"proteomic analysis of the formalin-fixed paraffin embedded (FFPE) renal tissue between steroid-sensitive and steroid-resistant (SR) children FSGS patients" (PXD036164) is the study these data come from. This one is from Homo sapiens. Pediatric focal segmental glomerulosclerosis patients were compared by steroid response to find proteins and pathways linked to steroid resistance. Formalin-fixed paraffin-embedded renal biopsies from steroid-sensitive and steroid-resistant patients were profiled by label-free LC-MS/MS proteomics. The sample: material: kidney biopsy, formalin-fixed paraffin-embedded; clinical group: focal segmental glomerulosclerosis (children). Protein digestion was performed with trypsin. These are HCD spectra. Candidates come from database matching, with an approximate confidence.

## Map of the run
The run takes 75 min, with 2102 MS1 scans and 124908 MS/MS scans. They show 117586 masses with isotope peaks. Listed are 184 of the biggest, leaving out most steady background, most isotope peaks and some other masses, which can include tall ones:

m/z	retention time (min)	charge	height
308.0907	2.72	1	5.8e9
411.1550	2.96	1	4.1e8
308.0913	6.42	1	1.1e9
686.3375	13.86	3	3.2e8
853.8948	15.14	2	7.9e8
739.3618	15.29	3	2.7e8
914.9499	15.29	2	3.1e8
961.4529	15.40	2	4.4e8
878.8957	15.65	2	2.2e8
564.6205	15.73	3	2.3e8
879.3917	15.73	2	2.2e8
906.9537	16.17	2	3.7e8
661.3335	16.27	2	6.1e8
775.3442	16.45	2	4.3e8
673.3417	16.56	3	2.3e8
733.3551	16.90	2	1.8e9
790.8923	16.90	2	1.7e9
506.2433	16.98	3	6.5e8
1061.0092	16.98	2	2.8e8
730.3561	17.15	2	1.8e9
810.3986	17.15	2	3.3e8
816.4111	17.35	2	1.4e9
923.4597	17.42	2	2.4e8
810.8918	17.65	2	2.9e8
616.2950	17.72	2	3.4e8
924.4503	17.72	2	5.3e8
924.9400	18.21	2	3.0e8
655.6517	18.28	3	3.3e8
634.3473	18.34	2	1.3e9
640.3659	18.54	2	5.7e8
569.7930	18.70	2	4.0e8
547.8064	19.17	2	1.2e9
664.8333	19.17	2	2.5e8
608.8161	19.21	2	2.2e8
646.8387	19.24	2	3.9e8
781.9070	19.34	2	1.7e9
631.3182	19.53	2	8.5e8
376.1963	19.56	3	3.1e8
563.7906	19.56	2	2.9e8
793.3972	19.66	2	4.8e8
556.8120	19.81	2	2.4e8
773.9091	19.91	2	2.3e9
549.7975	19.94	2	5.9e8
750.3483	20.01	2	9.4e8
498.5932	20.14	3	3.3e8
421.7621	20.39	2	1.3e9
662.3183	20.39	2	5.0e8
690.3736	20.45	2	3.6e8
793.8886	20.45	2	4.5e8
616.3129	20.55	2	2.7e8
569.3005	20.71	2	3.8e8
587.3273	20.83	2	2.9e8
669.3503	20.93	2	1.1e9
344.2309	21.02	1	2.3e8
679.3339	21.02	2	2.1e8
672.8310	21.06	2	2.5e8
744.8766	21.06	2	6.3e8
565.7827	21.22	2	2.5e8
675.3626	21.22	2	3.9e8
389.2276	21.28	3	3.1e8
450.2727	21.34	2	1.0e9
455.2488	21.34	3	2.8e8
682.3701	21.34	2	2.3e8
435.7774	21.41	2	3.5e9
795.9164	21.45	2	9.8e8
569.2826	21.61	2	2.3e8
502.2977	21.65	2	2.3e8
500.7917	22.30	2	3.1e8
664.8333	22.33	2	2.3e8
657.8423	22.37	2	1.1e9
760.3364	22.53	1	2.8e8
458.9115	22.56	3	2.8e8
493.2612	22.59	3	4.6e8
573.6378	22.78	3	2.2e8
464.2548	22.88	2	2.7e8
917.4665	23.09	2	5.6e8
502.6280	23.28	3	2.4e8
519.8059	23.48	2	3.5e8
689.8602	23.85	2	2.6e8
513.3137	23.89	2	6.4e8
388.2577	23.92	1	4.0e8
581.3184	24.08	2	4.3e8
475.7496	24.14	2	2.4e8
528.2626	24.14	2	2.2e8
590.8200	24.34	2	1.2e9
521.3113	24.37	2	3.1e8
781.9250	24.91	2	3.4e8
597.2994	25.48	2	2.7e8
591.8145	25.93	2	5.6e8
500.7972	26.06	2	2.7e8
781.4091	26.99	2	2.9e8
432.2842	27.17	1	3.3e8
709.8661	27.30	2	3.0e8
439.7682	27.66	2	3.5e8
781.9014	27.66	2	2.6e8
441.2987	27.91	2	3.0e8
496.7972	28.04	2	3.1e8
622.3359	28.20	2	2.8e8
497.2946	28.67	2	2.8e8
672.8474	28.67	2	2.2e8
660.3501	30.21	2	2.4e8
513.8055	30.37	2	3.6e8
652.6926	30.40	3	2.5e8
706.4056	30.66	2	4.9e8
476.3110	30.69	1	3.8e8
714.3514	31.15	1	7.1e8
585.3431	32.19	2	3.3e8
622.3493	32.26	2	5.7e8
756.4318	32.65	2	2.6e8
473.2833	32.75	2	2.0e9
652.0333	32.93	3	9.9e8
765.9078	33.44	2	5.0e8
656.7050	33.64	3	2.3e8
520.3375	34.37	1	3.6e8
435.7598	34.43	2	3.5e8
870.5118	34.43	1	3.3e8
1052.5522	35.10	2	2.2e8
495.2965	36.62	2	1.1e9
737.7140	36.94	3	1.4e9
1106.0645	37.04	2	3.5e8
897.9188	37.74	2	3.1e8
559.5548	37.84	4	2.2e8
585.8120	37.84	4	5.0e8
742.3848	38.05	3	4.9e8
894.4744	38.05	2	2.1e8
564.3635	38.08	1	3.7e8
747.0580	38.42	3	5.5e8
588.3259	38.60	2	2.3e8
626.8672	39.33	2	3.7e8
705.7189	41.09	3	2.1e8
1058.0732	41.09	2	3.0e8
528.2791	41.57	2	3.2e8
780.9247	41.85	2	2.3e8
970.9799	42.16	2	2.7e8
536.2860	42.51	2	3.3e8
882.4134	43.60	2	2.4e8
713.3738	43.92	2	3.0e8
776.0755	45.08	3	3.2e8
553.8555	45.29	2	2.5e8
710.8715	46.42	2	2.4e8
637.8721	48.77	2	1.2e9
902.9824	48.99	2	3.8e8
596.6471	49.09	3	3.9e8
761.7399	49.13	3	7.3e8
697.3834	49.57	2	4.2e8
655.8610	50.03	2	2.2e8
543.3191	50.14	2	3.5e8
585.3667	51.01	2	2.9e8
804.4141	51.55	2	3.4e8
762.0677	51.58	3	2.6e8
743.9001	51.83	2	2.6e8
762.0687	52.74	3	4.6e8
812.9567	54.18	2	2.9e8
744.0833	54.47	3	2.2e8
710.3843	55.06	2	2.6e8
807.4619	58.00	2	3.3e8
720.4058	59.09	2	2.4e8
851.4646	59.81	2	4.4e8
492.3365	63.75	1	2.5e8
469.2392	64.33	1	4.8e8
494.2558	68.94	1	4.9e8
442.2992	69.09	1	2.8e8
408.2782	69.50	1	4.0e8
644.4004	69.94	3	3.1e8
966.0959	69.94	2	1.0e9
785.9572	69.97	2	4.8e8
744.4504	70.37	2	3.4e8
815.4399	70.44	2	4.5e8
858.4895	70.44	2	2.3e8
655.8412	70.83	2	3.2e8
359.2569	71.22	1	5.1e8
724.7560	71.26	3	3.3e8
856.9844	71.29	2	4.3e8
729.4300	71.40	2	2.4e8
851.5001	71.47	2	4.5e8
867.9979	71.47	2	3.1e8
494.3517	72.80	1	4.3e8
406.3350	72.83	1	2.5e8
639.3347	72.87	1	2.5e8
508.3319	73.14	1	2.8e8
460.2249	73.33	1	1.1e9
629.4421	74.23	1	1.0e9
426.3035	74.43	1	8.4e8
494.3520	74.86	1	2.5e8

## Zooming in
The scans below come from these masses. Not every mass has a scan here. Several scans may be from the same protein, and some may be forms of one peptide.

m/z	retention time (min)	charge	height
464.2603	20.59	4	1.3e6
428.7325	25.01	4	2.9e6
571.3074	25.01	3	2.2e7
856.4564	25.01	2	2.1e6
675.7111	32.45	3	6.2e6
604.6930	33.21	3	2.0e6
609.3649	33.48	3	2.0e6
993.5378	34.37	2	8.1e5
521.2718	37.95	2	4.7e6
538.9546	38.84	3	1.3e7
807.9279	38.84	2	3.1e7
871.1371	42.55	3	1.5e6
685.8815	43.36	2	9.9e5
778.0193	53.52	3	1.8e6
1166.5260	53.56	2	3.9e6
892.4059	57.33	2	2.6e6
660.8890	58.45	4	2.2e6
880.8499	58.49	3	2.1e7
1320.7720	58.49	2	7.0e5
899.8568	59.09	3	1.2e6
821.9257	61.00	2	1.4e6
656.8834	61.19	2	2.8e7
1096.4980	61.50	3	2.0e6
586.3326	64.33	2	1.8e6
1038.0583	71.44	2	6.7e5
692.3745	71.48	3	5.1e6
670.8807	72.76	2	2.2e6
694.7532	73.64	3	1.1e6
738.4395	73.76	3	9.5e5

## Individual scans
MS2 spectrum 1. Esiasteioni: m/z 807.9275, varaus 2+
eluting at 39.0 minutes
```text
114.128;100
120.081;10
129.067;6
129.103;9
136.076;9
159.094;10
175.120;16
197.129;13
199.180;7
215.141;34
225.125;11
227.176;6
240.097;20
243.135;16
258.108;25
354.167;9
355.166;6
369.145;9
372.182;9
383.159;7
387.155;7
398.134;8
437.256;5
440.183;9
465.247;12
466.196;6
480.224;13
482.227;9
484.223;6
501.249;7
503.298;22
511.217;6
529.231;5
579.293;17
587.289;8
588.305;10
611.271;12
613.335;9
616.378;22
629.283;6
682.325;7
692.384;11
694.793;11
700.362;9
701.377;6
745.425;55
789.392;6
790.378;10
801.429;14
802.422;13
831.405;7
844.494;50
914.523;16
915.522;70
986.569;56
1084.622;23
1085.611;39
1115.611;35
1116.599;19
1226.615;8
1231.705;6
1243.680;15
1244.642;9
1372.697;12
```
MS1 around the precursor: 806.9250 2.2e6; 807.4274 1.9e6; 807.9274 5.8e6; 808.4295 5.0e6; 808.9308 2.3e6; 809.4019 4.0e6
Top candidate: EIEQEAAVELSQLR
ID confidence: secure
Labelled peaks: y1+ = 175.120 | a2+ = 215.141 | b2-H2O+ = 225.125 | internal-EQ-H2O = 240.097 | b2+ = 243.135 | internal-EQ = 258.108 | b3-H2O+ = 354.167 | internal-EQE-H2O = 369.145 | b3+ = 372.182 | internal-EQE = 387.155 | b4-H2O+ = 482.227 | y4+ = 503.298 | b5-H2O+ = 611.271 | y11-H2O++ = 613.335 | y5+ = 616.378 | b5+ = 629.283 | y6+ = 745.425 | y7+ = 844.494 | y8+ = 915.522 | y9+ = 986.569 | y10+ = 1115.611 | y11+ = 1243.680

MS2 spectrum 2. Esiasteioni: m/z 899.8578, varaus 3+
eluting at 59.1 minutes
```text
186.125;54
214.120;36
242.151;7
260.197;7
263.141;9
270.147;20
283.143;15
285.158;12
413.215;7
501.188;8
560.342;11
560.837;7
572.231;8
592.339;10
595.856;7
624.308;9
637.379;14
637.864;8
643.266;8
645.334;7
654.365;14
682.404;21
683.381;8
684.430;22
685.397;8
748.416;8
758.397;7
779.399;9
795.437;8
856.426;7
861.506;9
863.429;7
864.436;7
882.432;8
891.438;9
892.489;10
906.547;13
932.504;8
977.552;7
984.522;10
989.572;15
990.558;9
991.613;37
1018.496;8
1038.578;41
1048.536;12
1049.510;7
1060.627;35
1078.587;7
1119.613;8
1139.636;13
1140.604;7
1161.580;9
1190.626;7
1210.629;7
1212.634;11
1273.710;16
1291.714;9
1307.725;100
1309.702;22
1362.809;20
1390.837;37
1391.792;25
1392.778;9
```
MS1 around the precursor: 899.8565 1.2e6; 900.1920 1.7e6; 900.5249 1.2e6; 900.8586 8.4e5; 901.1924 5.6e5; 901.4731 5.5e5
Top candidate: [Carbamidomethyl]-GVAGALRPLVQATVPATPEQPVLDLK
ID confidence: outside chance
Labelled peaks: a2+ = 186.125 | b2+ = 214.120 | internal-GAL = 242.151 | y2+ = 260.197 | internal-PAT = 270.147 | b3+ = 285.158 | b5+ = 413.215 | b11++ = 560.342 | b12++ = 595.856 | b13-H2O++ = 637.379 | b13-NH3++ = 637.864 | y12++ = 654.365 | b7+ = 682.404 | y6+ = 684.430 | b10+ = 991.613 | y9+ = 1038.578 | y10+ = 1139.636 | y12+ = 1307.725 | b14+ = 1390.837

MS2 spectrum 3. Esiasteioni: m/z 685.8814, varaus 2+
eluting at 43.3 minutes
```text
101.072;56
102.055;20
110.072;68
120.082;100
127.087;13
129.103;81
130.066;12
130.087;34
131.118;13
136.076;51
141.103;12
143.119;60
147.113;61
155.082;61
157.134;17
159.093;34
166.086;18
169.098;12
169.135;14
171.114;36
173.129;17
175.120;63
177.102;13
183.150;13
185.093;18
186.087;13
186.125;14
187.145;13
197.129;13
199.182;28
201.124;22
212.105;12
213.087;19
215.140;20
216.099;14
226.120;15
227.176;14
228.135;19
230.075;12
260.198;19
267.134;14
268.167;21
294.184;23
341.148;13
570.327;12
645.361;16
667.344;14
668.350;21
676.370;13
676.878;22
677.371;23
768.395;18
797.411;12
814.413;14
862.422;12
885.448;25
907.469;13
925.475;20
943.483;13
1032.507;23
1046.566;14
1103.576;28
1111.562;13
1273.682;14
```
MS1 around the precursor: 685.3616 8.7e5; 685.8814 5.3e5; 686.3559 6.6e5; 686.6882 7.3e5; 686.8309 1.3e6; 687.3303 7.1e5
Top candidate: PGLGGSSGLAGAWLK
ID confidence: secure
Labelled peaks: a2+ = 127.087 | y1-H2O+ = 129.103 | y1-NH3+ = 130.087 | y1+ = 147.113 | b2+ = 155.082 | Imm-W = 159.093 | internal-GLG = 228.135 | y2+ = 260.198 | b3+ = 268.167 | p-H2O++ = 676.878 | p-NH3++ = 677.371 | b10+ = 797.411 | b12-H2O+ = 907.469 | b12+ = 925.475 | y11+ = 1046.566 | y12+ = 1103.576 | b13+ = 1111.562 | y14+ = 1273.682

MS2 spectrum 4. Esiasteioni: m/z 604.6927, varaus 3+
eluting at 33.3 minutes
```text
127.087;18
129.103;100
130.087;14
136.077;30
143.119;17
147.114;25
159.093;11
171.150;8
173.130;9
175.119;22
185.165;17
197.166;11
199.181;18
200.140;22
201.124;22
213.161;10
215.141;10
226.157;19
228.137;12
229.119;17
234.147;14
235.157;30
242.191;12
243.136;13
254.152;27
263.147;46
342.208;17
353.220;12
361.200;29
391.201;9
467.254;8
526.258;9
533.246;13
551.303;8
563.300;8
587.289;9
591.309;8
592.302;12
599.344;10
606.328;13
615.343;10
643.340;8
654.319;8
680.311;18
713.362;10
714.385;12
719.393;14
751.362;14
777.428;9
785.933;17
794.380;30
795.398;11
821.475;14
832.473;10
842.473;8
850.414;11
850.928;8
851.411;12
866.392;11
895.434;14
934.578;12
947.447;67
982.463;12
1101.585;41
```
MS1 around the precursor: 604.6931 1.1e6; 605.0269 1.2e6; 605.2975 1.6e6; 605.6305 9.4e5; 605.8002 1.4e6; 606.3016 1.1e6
Top candidate: KIEVIKPGDLGVDLTSK
ID confidence: secure
Labelled peaks: y1-H2O+ = 129.103 | y1-NH3+ = 130.087 | y1+ = 147.114 | y3-H2O++ = 159.093 | y2+ = 234.147 | b2+ = 242.191 | b3-H2O+ = 353.220 | y11++ = 551.303 | y5+ = 563.300 | y12-H2O++ = 606.328 | y12++ = 615.343 | y7+ = 719.393 | y15-NH3++ = 777.428 | y15++ = 785.933 | y8+ = 832.473 | y16++ = 842.473 | y11+ = 1101.585

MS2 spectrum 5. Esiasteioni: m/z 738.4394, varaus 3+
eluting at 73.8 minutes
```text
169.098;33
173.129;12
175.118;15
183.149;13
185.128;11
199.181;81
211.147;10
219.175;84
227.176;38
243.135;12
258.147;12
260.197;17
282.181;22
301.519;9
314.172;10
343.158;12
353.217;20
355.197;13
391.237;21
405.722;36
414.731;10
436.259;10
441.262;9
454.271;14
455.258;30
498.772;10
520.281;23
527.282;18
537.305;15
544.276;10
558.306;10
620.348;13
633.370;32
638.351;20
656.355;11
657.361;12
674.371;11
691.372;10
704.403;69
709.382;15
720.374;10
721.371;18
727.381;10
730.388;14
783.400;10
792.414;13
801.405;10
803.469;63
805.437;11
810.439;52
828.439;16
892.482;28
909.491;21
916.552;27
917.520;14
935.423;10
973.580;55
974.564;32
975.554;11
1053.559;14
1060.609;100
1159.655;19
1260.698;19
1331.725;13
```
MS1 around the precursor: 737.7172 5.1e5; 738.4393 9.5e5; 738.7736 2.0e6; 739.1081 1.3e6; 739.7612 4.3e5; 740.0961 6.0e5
Top candidate: IIPAIATTTATVSGLVALEMIK
ID confidence: secure
Labelled peaks: a2+ = 199.181 | b2+ = 227.176 | internal-SGL = 258.147 | y2+ = 260.197 | internal-IPA = 282.181 | internal-ALE = 314.172 | internal-PAIA = 353.217 | y3+ = 391.237 | y4+ = 520.281 | y5+ = 633.370 | y6+ = 704.403 | y7+ = 803.469 | y8+ = 916.552 | y9+ = 973.580 | y10+ = 1060.609

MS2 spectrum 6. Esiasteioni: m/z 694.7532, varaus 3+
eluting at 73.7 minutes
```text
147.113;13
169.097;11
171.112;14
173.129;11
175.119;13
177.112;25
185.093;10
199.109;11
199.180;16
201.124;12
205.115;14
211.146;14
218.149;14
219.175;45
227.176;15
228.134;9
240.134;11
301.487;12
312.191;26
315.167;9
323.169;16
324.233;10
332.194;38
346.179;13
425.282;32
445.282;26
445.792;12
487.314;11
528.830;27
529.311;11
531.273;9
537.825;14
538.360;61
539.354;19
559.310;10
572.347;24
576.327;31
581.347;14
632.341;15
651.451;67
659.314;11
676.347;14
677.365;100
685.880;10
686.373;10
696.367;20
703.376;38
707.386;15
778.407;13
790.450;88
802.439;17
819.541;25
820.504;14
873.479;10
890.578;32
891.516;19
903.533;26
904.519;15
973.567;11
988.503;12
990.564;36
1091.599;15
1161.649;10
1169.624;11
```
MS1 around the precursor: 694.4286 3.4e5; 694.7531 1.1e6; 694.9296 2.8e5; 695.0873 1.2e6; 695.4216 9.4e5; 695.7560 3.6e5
Top candidate: TPIIIIPAATTSLITMLNAK
ID confidence: secure
Labelled peaks: y1+ = 147.113 | internal-PA = 169.097 | a2+ = 171.112 | b2+ = 199.109 | internal-II-CO = 199.180 | y2-NH3+ = 201.124 | internal-PI = 211.146 | y2+ = 218.149 | internal-II = 227.176 | internal-LN = 228.134 | internal-PAA = 240.134 | b3+ = 312.191 | y3-NH3+ = 315.167 | y3+ = 332.194 | internal-ITM = 346.179 | b4+ = 425.282 | y4+ = 445.282 | b5+ = 538.360 | y5+ = 576.327 | y12++ = 632.341 | b6+ = 651.451 | y6+ = 677.365 | y14-H2O++ = 707.386 | y7+ = 790.450 | b8+ = 819.541 | b9+ = 890.578 | y8+ = 903.533 | y9+ = 990.564 | y10+ = 1091.599

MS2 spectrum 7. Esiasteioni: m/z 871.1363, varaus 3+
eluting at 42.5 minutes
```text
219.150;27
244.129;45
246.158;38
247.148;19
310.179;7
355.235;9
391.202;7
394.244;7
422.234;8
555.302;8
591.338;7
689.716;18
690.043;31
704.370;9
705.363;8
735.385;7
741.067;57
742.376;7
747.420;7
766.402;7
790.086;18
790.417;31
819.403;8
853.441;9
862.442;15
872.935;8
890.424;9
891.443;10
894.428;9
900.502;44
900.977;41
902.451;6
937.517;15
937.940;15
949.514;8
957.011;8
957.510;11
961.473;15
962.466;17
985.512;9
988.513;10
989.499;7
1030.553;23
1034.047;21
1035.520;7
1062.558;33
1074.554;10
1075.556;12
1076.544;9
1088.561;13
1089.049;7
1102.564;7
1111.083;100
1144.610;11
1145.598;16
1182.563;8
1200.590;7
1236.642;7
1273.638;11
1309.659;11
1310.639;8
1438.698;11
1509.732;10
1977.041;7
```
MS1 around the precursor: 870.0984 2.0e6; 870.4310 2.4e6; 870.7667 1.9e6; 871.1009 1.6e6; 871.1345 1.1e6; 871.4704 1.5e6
Top candidate: unidentified

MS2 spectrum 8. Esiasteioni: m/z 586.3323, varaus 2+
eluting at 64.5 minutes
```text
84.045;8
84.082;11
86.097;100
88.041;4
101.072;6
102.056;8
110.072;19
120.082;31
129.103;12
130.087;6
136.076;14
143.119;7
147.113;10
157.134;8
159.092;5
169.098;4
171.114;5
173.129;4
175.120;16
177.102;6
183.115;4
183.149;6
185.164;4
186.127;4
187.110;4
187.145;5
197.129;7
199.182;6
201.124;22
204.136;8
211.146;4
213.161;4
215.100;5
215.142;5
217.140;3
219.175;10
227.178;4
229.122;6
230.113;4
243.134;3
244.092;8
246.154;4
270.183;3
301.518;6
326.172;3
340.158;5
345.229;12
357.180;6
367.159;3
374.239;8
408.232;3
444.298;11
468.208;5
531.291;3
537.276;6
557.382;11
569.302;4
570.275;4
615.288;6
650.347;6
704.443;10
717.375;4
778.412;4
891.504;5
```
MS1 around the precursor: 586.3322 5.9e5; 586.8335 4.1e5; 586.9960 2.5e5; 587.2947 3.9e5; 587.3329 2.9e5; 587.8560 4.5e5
Top candidate: [Gln->pyro-Glu]-QIDQFLVVAR
ID confidence: secure
Labelled peaks: a1+ = 84.045 | Imm-L/I = 86.097 | Imm-D = 88.041 | Imm-Q = 101.072 | Imm-F = 120.082 | internal-VA-CO = 143.119 | internal-VA = 171.114 | y1+ = 175.120 | internal-LV-CO = 185.164 | a2+ = 197.129 | internal-ID-CO = 201.124 | internal-LV = 213.161 | internal-ID = 229.122 | internal-DQ = 244.092 | y2+ = 246.154 | internal-VVA = 270.183 | b3+ = 340.158 | y3+ = 345.229 | internal-IDQ = 357.180 | y4+ = 444.298 | b4+ = 468.208 | y5+ = 557.382 | b5+ = 615.288 | y6+ = 704.443

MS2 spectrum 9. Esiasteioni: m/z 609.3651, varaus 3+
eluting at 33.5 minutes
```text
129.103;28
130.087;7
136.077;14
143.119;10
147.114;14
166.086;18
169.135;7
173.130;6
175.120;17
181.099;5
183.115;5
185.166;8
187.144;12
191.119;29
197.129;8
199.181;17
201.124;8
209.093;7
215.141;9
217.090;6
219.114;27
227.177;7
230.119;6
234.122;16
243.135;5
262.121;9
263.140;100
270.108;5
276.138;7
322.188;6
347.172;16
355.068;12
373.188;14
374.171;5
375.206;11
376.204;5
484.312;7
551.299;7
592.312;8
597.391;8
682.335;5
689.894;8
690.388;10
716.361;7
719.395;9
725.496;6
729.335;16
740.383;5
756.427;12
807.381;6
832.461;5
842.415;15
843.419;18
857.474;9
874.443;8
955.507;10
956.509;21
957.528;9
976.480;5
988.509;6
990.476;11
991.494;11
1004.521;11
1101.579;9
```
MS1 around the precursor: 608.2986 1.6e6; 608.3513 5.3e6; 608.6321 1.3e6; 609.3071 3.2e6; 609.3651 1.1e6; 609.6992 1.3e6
Top candidate: K[Methyl]IEVIKPGDLGVDLTSK
ID confidence: outside chance
Next best: KIE[Methyl]VIKPGDLGVDLTSK (outside chance)
Labelled peaks for the first candidate: y1-H2O+ = 129.103 | y1-NH3+ = 130.087 | y1+ = 147.114 | b4+ = 484.312 | y11++ = 551.299 | b5+ = 597.391 | b13++ = 689.894 | y7+ = 719.395 | b6+ = 725.496 | y8+ = 832.461 | y10+ = 1004.521 | y11+ = 1101.579

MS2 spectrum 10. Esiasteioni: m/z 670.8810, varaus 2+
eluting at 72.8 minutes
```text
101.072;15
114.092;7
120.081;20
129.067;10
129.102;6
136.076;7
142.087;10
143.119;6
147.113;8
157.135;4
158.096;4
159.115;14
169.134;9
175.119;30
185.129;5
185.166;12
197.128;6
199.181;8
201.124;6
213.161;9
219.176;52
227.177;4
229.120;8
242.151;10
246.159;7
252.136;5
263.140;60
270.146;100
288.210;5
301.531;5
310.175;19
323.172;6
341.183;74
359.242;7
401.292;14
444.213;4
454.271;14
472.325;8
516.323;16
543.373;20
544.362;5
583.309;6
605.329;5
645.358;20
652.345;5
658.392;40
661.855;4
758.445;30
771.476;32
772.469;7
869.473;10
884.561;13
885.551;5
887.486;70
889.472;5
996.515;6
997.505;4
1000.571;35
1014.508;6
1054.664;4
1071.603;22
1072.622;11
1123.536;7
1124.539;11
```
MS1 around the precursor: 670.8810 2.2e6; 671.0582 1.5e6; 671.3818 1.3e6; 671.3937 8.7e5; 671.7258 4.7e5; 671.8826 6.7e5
Top candidate: [Formyl]-IQAIELEDLLR
ID confidence: probable
Labelled peaks: Imm-Q = 101.072 | a1+ = 114.092 | b1+ = 142.087 | internal-AI-CO = 157.135 | y1+ = 175.119 | internal-AI = 185.129 | internal-LL-CO = 199.181 | internal-DL-CO = 201.124 | internal-LL = 227.177 | internal-DL = 229.120 | a2+ = 242.151 | b2-H2O+ = 252.136 | b2+ = 270.146 | b3-H2O+ = 323.172 | b3+ = 341.183 | y3+ = 401.292 | b4+ = 454.271 | y4+ = 516.323 | b5+ = 583.309 | y5+ = 645.358 | y6+ = 758.445 | y7-H2O+ = 869.473 | y7+ = 887.486 | y8+ = 1000.571 | y9+ = 1071.603

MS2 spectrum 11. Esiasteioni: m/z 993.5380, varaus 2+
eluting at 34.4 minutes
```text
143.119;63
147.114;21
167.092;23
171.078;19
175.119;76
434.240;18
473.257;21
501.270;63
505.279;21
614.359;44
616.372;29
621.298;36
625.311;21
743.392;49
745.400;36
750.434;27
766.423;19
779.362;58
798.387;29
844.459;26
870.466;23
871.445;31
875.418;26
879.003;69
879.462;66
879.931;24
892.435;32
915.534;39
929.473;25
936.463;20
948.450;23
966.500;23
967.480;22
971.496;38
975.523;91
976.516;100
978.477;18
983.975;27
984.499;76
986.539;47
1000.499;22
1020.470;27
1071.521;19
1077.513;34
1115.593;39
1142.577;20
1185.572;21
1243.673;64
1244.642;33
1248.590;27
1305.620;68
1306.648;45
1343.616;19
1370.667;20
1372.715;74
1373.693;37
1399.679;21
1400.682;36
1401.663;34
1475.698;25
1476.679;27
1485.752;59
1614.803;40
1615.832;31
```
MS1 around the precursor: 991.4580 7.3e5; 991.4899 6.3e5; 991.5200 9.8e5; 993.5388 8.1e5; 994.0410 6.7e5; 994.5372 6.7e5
Against scan 1, this peptide measures about 371.22 Da heavier. Shared peaks include that scan's y1+, y5+, y8+, y10+ and y11+. Shifted by that mass: that scan's b2+ to 614.359 (b5+ here), b3+ to 743.392 (b6+ here), b5+ to 1000.499 (b8+ here).
Top candidate: TQK[Methyl]EIEQEAAVELSQLR
ID confidence: favoured
Next best: TQKE[Methyl]IEQEAAVELSQLR (outside chance)
Labelled peaks for the first candidate: y1+ = 175.119 | b4+ = 501.270 | b5+ = 614.359 | y5+ = 616.372 | b6+ = 743.392 | y15-NH3++ = 870.466 | b7+ = 871.445 | y8+ = 915.534 | b8+ = 1000.499 | b9+ = 1071.521 | y10+ = 1115.593 | b10+ = 1142.577 | y11+ = 1243.673 | b12+ = 1370.667 | y12+ = 1372.715 | y14+ = 1614.803

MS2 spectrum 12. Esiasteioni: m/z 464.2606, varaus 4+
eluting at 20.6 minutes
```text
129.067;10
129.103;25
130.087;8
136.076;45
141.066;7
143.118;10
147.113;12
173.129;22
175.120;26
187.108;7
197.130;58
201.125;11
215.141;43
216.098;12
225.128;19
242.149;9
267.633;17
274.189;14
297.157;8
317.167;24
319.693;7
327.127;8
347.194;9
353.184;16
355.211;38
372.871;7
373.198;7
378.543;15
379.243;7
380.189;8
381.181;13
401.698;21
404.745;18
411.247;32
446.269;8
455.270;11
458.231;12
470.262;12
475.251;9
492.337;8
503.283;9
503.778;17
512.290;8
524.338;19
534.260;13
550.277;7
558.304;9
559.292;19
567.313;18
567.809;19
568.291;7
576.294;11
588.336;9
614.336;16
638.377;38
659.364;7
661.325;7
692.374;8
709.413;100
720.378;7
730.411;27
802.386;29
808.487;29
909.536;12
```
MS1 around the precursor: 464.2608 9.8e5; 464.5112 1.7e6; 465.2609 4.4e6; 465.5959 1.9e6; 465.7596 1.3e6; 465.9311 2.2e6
Top candidate: unknown

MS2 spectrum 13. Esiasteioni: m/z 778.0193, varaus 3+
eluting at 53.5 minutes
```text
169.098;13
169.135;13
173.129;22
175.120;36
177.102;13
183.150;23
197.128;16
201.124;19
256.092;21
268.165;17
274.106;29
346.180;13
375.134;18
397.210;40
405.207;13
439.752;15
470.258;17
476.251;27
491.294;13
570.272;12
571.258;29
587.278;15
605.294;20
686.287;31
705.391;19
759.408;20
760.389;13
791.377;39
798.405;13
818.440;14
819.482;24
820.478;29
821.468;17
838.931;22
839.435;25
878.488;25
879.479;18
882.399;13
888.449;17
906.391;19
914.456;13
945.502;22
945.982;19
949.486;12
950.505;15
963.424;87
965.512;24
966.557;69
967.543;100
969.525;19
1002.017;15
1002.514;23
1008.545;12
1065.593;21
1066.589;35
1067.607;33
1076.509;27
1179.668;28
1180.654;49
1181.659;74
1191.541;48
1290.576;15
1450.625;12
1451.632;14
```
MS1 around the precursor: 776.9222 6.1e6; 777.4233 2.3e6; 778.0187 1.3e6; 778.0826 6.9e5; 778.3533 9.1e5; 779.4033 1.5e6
Top candidate: EC[Carbamidomethyl]PGIEPVC[Carbamidomethyl]VDLGDWEATER
ID confidence: secure
Labelled peaks: y1+ = 175.120 | internal-PGI = 268.165 | internal-C[Carbamidomethyl]VD = 375.134 | internal-PGIE = 397.210 | y3+ = 405.207 | y4+ = 476.251 | internal-PVC[Carbamidomethyl]VD = 571.258 | y5-H2O+ = 587.278 | y5+ = 605.294 | b6+ = 686.287 | y6+ = 791.377 | b8+ = 882.399 | y7+ = 906.391 | y8+ = 963.424 | y9+ = 1076.509 | y10+ = 1191.541 | y12+ = 1450.625 | y12+ isotope = 1451.632

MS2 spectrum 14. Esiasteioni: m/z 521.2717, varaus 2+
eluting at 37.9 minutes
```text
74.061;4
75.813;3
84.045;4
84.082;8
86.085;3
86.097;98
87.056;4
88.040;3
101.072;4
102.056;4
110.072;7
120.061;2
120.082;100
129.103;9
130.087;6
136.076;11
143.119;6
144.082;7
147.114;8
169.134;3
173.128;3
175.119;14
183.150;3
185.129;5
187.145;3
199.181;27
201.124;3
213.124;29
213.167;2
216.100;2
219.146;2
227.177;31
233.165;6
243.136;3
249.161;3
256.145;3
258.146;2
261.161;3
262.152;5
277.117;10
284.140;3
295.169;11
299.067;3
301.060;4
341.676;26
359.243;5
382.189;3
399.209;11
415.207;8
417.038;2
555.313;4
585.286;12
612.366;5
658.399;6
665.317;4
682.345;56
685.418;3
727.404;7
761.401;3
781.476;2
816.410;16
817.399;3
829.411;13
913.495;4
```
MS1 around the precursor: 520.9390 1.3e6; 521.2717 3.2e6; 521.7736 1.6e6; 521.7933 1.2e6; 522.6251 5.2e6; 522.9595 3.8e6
Top candidate: [Acetyl]-AVFPWHSR
ID confidence: secure
Labelled peaks: Imm-H = 110.072 | Imm-F = 120.082 | y1+ = 175.119 | a2+ = 185.129 | b2+ = 213.124 | y2+ = 262.152 | y4-H2O++ = 284.140 | y5++ = 341.676 | y3-NH3+ = 382.189 | y3+ = 399.209 | y6++ = 415.207 | y4+ = 585.286 | y5-NH3+ = 665.317 | y5+ = 682.345 | y6+ = 829.411

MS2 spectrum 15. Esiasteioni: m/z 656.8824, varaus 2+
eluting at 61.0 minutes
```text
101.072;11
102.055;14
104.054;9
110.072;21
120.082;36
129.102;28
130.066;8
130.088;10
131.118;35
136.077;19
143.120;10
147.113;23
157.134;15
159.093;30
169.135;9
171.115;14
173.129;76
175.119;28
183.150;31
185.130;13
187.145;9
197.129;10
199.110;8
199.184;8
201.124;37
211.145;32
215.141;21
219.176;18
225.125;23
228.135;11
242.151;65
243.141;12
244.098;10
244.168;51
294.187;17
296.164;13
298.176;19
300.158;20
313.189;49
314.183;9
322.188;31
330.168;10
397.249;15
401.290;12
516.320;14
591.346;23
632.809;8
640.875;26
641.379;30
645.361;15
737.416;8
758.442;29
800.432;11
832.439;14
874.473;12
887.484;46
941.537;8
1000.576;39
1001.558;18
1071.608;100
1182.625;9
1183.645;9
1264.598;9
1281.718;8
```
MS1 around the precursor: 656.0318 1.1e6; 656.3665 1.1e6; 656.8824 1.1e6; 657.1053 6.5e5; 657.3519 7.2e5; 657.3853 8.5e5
Against scan 10, the neutral mass is about 28.00 Da lighter. Recurring here: scan 10's y1+, y3+, y4+, y5+, y6+, y7+, y8+ and y9+. Shifted by that mass: scan 10's b2+ to 242.151, b3+ to 313.189.
Top candidate: IQAIELEDLLR
ID confidence: secure
Labelled peaks: Imm-Q = 101.072 | Imm-E = 102.055 | y1+ = 175.119 | b2-NH3+ = 225.125 | b2+ = 242.151 | b3-NH3+ = 296.164 | b3+ = 313.189 | y5-H2O++ = 314.183 | y3+ = 401.290 | y4+ = 516.320 | y5+ = 645.361 | y6+ = 758.442 | y7+ = 887.484 | y8+ = 1000.576 | y9+ = 1071.608 | y10-NH3+ = 1182.625

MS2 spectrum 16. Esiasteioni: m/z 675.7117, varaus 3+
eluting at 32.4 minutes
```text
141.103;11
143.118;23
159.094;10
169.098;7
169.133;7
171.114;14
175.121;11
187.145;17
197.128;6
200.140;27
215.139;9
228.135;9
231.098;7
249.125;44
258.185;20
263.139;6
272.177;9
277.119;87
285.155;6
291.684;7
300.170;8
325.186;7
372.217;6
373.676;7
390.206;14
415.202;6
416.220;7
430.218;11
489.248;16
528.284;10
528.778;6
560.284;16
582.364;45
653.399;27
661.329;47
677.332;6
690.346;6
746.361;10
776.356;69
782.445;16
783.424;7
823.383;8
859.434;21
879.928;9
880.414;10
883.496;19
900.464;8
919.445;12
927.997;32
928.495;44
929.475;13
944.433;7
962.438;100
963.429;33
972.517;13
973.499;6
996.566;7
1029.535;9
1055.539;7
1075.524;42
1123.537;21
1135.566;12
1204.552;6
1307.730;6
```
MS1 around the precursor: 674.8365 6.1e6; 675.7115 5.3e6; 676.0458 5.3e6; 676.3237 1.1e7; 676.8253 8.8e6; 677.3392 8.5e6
Top candidate: no peptide assigned

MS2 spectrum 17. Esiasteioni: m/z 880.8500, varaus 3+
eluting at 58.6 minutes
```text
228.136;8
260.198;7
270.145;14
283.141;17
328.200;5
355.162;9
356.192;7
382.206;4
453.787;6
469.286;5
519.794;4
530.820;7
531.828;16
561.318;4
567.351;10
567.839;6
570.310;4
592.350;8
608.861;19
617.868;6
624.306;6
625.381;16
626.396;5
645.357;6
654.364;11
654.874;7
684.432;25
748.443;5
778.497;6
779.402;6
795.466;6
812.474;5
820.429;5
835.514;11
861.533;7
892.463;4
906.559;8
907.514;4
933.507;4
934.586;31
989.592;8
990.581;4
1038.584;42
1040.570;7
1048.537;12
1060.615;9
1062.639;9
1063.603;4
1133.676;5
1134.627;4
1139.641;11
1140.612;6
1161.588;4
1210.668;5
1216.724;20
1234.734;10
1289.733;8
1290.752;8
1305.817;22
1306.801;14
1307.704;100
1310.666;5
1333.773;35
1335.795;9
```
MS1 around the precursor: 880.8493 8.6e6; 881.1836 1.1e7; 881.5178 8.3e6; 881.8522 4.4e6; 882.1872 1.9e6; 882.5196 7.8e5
Top candidate: GVAGALRPLVQATVPATPEQPVLDLK
ID confidence: secure
Labelled peaks: b3+ = 228.136 | y2+ = 260.198 | internal-PAT = 270.145 | a5+ = 328.200 | internal-PEQ = 355.162 | b5+ = 356.192 | b6+ = 469.286 | y9++ = 519.794 | b11++ = 531.828 | y10-H2O++ = 561.318 | b12++ = 567.351 | y10++ = 570.310 | b13-H2O++ = 608.861 | b13++ = 617.868 | b7+ = 625.381 | y12-H2O++ = 645.357 | y12++ = 654.364 | y6+ = 684.432 | y7-NH3+ = 795.466 | y7+ = 812.474 | b9+ = 835.514 | b10+ = 934.586 | y9+ = 1038.584 | b11+ = 1062.639 | b12+ = 1133.676 | y10+ = 1139.641 | y11+ = 1210.668 | b13-H2O+ = 1216.724 | b13+ = 1234.734 | y12-H2O+ = 1289.733 | y12+ = 1307.704 | b14+ = 1333.773

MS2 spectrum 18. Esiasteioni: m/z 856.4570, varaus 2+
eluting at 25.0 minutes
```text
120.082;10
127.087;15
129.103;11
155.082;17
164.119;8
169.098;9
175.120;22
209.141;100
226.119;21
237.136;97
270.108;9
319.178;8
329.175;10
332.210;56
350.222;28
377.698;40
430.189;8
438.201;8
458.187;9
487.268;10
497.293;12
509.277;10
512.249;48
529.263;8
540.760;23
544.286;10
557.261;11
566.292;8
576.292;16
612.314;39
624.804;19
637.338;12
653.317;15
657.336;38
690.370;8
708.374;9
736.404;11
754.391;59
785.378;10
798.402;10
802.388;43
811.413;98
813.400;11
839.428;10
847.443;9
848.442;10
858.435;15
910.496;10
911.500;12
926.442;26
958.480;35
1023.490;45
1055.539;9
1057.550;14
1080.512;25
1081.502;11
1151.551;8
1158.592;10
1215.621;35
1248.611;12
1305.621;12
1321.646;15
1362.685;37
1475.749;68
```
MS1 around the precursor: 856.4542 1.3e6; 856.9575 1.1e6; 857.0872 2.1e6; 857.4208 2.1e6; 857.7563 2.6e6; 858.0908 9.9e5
Top candidate: HVLFGTVGVPEHTYR
ID confidence: secure
Labelled peaks: Imm-F = 120.082 | y1+ = 175.120 | a2+ = 209.141 | b2+ = 237.136 | b3-H2O+ = 332.210 | b3+ = 350.222 | b4+ = 497.293 | y4+ = 576.292 | b12++ = 637.338 | y6+ = 802.388 | p-H2O++ = 847.443 | y8+ = 958.480 | y9+ = 1057.550 | y10+ = 1158.592 | y11+ = 1215.621 | y12+ = 1362.685

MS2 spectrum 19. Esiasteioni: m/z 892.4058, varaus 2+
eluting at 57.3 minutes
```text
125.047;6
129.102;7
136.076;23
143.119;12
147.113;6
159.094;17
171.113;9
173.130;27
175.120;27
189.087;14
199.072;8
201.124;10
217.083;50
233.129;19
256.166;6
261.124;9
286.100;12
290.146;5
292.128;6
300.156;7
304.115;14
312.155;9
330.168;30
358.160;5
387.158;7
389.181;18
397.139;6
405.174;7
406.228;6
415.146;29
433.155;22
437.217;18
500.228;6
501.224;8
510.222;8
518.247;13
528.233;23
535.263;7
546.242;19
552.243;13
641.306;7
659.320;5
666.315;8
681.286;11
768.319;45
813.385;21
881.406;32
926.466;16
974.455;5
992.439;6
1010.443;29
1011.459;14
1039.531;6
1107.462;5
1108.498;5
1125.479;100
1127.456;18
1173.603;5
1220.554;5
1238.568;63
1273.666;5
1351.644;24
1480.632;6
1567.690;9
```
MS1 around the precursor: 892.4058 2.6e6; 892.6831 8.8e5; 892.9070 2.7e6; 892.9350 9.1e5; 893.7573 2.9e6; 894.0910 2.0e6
Top candidate: SESELIDELSEDFDR
ID confidence: secure
Labelled peaks: internal-LS-CO = 173.130 | y1+ = 175.120 | a2+ = 189.087 | b2-H2O+ = 199.072 | internal-LS = 201.124 | b2+ = 217.083 | y2+ = 290.146 | b3+ = 304.115 | internal-SEL-H2O = 312.155 | internal-SEL = 330.168 | internal-IDE = 358.160 | b4-H2O+ = 415.146 | b4+ = 433.155 | y3+ = 437.217 | a5+ = 518.247 | b5-H2O+ = 528.233 | b5+ = 546.242 | y4+ = 552.243 | b6+ = 659.320 | y5+ = 681.286 | y6+ = 768.319 | y7+ = 881.406 | y8-H2O+ = 992.439 | y8+ = 1010.443 | y9-H2O+ = 1107.462 | y9+ = 1125.479 | y10-H2O+ = 1220.554 | y10+ = 1238.568 | y11+ = 1351.644

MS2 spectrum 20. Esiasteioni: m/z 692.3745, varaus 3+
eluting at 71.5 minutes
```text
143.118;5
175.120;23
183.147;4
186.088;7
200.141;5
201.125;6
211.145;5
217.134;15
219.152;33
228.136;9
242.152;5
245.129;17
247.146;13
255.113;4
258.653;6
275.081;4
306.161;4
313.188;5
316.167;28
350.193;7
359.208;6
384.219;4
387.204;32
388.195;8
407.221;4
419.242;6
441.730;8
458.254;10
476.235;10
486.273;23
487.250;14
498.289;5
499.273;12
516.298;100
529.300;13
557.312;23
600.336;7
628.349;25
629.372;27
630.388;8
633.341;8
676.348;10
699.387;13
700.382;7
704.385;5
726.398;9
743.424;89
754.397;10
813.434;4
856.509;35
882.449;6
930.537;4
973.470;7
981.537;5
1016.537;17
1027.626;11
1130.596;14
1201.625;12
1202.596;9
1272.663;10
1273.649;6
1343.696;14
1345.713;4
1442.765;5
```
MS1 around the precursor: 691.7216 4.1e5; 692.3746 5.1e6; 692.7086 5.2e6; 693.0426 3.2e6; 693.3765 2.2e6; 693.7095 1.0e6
Top candidate: FVPFAAVAAANC[Carbamidomethyl]INIPLMR
ID confidence: secure
Labelled peaks: y1+ = 175.120 | internal-AN = 186.088 | internal-IN-CO = 200.141 | internal-IP = 211.145 | internal-PF-CO = 217.134 | a2+ = 219.152 | internal-IN = 228.136 | internal-AAV = 242.152 | internal-PF = 245.129 | b2+ = 247.146 | y4++ = 258.653 | internal-NC[Carbamidomethyl] = 275.081 | y2+ = 306.161 | internal-AAVA = 313.188 | internal-PFA = 316.167 | internal-PFAA = 387.204 | y3+ = 419.242 | internal-PFAAV = 486.273 | y4-H2O+ = 498.289 | y4-NH3+ = 499.273 | y4+ = 516.298 | internal-PFAAVA = 557.312 | y5+ = 629.372 | b6+ = 633.341 | y6-NH3+ = 726.398 | y6+ = 743.424 | y7+ = 856.509 | y8+ = 1016.537 | y9+ = 1130.596 | y10+ = 1201.625 | y11+ = 1272.663 | y12+ = 1343.696 | y13+ = 1442.765

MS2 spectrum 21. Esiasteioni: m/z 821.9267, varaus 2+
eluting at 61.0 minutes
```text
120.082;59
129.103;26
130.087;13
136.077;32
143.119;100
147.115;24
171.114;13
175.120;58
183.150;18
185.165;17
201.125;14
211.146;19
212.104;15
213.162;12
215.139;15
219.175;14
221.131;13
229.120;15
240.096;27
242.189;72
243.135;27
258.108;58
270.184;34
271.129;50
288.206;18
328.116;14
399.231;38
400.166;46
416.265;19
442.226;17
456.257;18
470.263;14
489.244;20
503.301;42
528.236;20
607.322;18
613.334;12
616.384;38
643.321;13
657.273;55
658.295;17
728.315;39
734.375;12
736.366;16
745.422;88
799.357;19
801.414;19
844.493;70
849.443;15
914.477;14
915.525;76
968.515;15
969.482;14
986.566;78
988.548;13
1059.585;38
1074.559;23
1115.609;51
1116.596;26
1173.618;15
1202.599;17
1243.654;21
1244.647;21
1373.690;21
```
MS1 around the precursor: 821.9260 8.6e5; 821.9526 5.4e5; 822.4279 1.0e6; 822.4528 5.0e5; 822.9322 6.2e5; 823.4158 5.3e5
Relative to scan 1, the neutral mass is about 28.00 Da heavier. Recurring here: that scan's y4+, y5+, y6+, y7+, y8+, y9+, y10+ and y11+. Moved by the same mass: scan 1's b2+ to 271.129, b5+ to 657.273.
Top candidate: [Formyl]-EIEQEAAVELSQLR
ID confidence: probable
Labelled peaks: internal-AV-CO = 143.119 | internal-AV = 171.114 | y1+ = 175.120 | internal-LS = 201.125 | internal-VE = 229.120 | a2+ = 243.135 | internal-EQ = 258.108 | b2+ = 271.129 | y2+ = 288.206 | y3-NH3+ = 399.231 | b3+ = 400.166 | y3+ = 416.265 | y4+ = 503.301 | b4+ = 528.236 | y11-H2O++ = 613.334 | y5+ = 616.384 | b5+ = 657.273 | b6+ = 728.315 | y6+ = 745.422 | b7+ = 799.357 | y7+ = 844.493 | y8+ = 915.525 | y9+ = 986.566 | y10+ = 1115.609 | y11+ = 1243.654 | y11+ isotope = 1244.647

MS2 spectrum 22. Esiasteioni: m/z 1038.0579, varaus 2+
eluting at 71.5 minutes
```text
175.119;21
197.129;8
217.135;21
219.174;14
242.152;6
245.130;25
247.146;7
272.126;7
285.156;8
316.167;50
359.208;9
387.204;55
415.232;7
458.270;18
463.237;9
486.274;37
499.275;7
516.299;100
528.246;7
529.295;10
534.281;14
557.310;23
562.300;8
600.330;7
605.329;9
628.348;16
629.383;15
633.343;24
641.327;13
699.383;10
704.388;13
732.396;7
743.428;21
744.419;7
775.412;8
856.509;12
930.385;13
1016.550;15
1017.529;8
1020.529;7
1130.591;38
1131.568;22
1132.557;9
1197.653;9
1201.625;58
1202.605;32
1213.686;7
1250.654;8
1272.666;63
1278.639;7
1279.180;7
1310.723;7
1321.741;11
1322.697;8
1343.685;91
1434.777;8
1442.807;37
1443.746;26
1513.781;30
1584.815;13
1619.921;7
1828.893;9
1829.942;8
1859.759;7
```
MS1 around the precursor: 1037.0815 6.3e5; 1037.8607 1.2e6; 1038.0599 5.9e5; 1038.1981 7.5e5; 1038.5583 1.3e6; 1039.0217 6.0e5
The same neutral mass as scan 20, at another charge and at about the same time. Recurring here: scan 20's y5+, y6+, y7+, y8+, y9+, y10+, y11+ and y12+.
Top candidate: FVPFAAVAAANC[Carbamidomethyl]INIPLMR
ID confidence: secure
Labelled peaks: y1+ = 175.119 | internal-VP = 197.129 | internal-PF-CO = 217.135 | internal-AAV = 242.152 | internal-PF = 245.130 | b2+ = 247.146 | internal-PFA = 316.167 | internal-PFAA = 387.204 | internal-PFAAV = 486.274 | y4-NH3+ = 499.275 | y4+ = 516.299 | internal-PFAAVA = 557.310 | b5+ = 562.300 | y5+ = 629.383 | b6+ = 633.343 | b7+ = 732.396 | y6+ = 743.428 | y7+ = 856.509 | y8+ = 1016.550 | y9+ = 1130.591 | y10+ = 1201.625 | y11+ = 1272.666 | y12+ = 1343.685 | y14+ = 1513.781 | y15+ = 1584.815

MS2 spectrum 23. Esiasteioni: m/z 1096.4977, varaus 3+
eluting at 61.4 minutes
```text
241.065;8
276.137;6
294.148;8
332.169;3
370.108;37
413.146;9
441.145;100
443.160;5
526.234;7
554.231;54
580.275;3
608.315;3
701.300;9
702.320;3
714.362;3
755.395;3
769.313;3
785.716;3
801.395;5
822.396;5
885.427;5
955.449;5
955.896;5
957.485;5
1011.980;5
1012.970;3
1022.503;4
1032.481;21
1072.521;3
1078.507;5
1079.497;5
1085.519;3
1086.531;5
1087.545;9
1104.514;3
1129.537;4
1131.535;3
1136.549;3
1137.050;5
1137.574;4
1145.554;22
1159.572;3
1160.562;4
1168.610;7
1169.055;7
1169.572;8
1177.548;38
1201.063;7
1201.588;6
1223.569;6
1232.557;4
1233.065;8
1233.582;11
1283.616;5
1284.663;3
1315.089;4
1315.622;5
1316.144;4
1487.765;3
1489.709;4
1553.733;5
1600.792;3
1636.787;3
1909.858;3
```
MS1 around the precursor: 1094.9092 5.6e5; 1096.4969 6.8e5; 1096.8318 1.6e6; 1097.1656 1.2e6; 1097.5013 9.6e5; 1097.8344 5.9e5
Top candidate: not identified

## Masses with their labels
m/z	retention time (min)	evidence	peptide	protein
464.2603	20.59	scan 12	unknown	-
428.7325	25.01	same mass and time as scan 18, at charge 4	HVLFGTVGVPEHTYR	THY1
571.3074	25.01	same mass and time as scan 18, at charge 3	HVLFGTVGVPEHTYR	THY1
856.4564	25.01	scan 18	HVLFGTVGVPEHTYR	THY1
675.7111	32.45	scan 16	unknown	-
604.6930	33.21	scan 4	KIEVIKPGDLGVDLTSK	ETFB
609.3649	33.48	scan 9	K[Methyl]IEVIKPGDLGVDLTSK (only a guess)	ETFB, if the peptide is right
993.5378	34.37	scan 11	TQK[Methyl]EIEQEAAVELSQLR (site uncertain)	UQCRFS1
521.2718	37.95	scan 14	[Acetyl]-AVFPWHSR	VPS35L
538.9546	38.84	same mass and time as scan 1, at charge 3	EIEQEAAVELSQLR	UQCRFS1
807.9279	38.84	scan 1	EIEQEAAVELSQLR	UQCRFS1
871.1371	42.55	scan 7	unknown	-
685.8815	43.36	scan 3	PGLGGSSGLAGAWLK	MGMT
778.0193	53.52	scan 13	EC[Carbamidomethyl]PGIEPVC[Carbamidomethyl]VDLGDWEATER	DCXR
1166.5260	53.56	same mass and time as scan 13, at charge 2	EC[Carbamidomethyl]PGIEPVC[Carbamidomethyl]VDLGDWEATER	DCXR
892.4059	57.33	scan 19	SESELIDELSEDFDR	CAST
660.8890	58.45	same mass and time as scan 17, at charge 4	GVAGALRPLVQATVPATPEQPVLDLK	UQCRFS1 (or a close relative)
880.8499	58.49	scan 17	GVAGALRPLVQATVPATPEQPVLDLK	UQCRFS1 (or a close relative)
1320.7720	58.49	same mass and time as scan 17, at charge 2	GVAGALRPLVQATVPATPEQPVLDLK	UQCRFS1 (or a close relative)
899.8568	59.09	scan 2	[Carbamidomethyl]-GVAGALRPLVQATVPATPEQPVLDLK (only a guess)	UQCRFS1 (or a close relative), if the peptide is right
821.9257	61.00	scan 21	[Formyl]-EIEQEAAVELSQLR	UQCRFS1
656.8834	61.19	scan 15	IQAIELEDLLR	BGN
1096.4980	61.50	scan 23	unknown	-
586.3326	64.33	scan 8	[Gln->pyro-Glu]-QIDQFLVVAR	MTA2 (or a close relative)
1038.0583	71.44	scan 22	FVPFAAVAAANC[Carbamidomethyl]INIPLMR	SFXN1 (or a close relative)
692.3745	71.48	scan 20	FVPFAAVAAANC[Carbamidomethyl]INIPLMR	SFXN1 (or a close relative)
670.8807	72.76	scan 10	[Formyl]-IQAIELEDLLR	BGN
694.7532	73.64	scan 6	TPIIIIPAATTSLITMLNAK	CDC73
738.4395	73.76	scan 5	IIPAIATTTATVSGLVALEMIK	UBA6

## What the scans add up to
- Scans 1, 11, 17 and 21: 3 peptides of Cytochrome b-c1 complex subunit Rieske, mitochondrial (UQCRFS1, P47985). These scans cover residues 21-46 and 180-196 of its 274 residues. 1 of the peptides could also come from a close relative. Scan 2 may belong here too.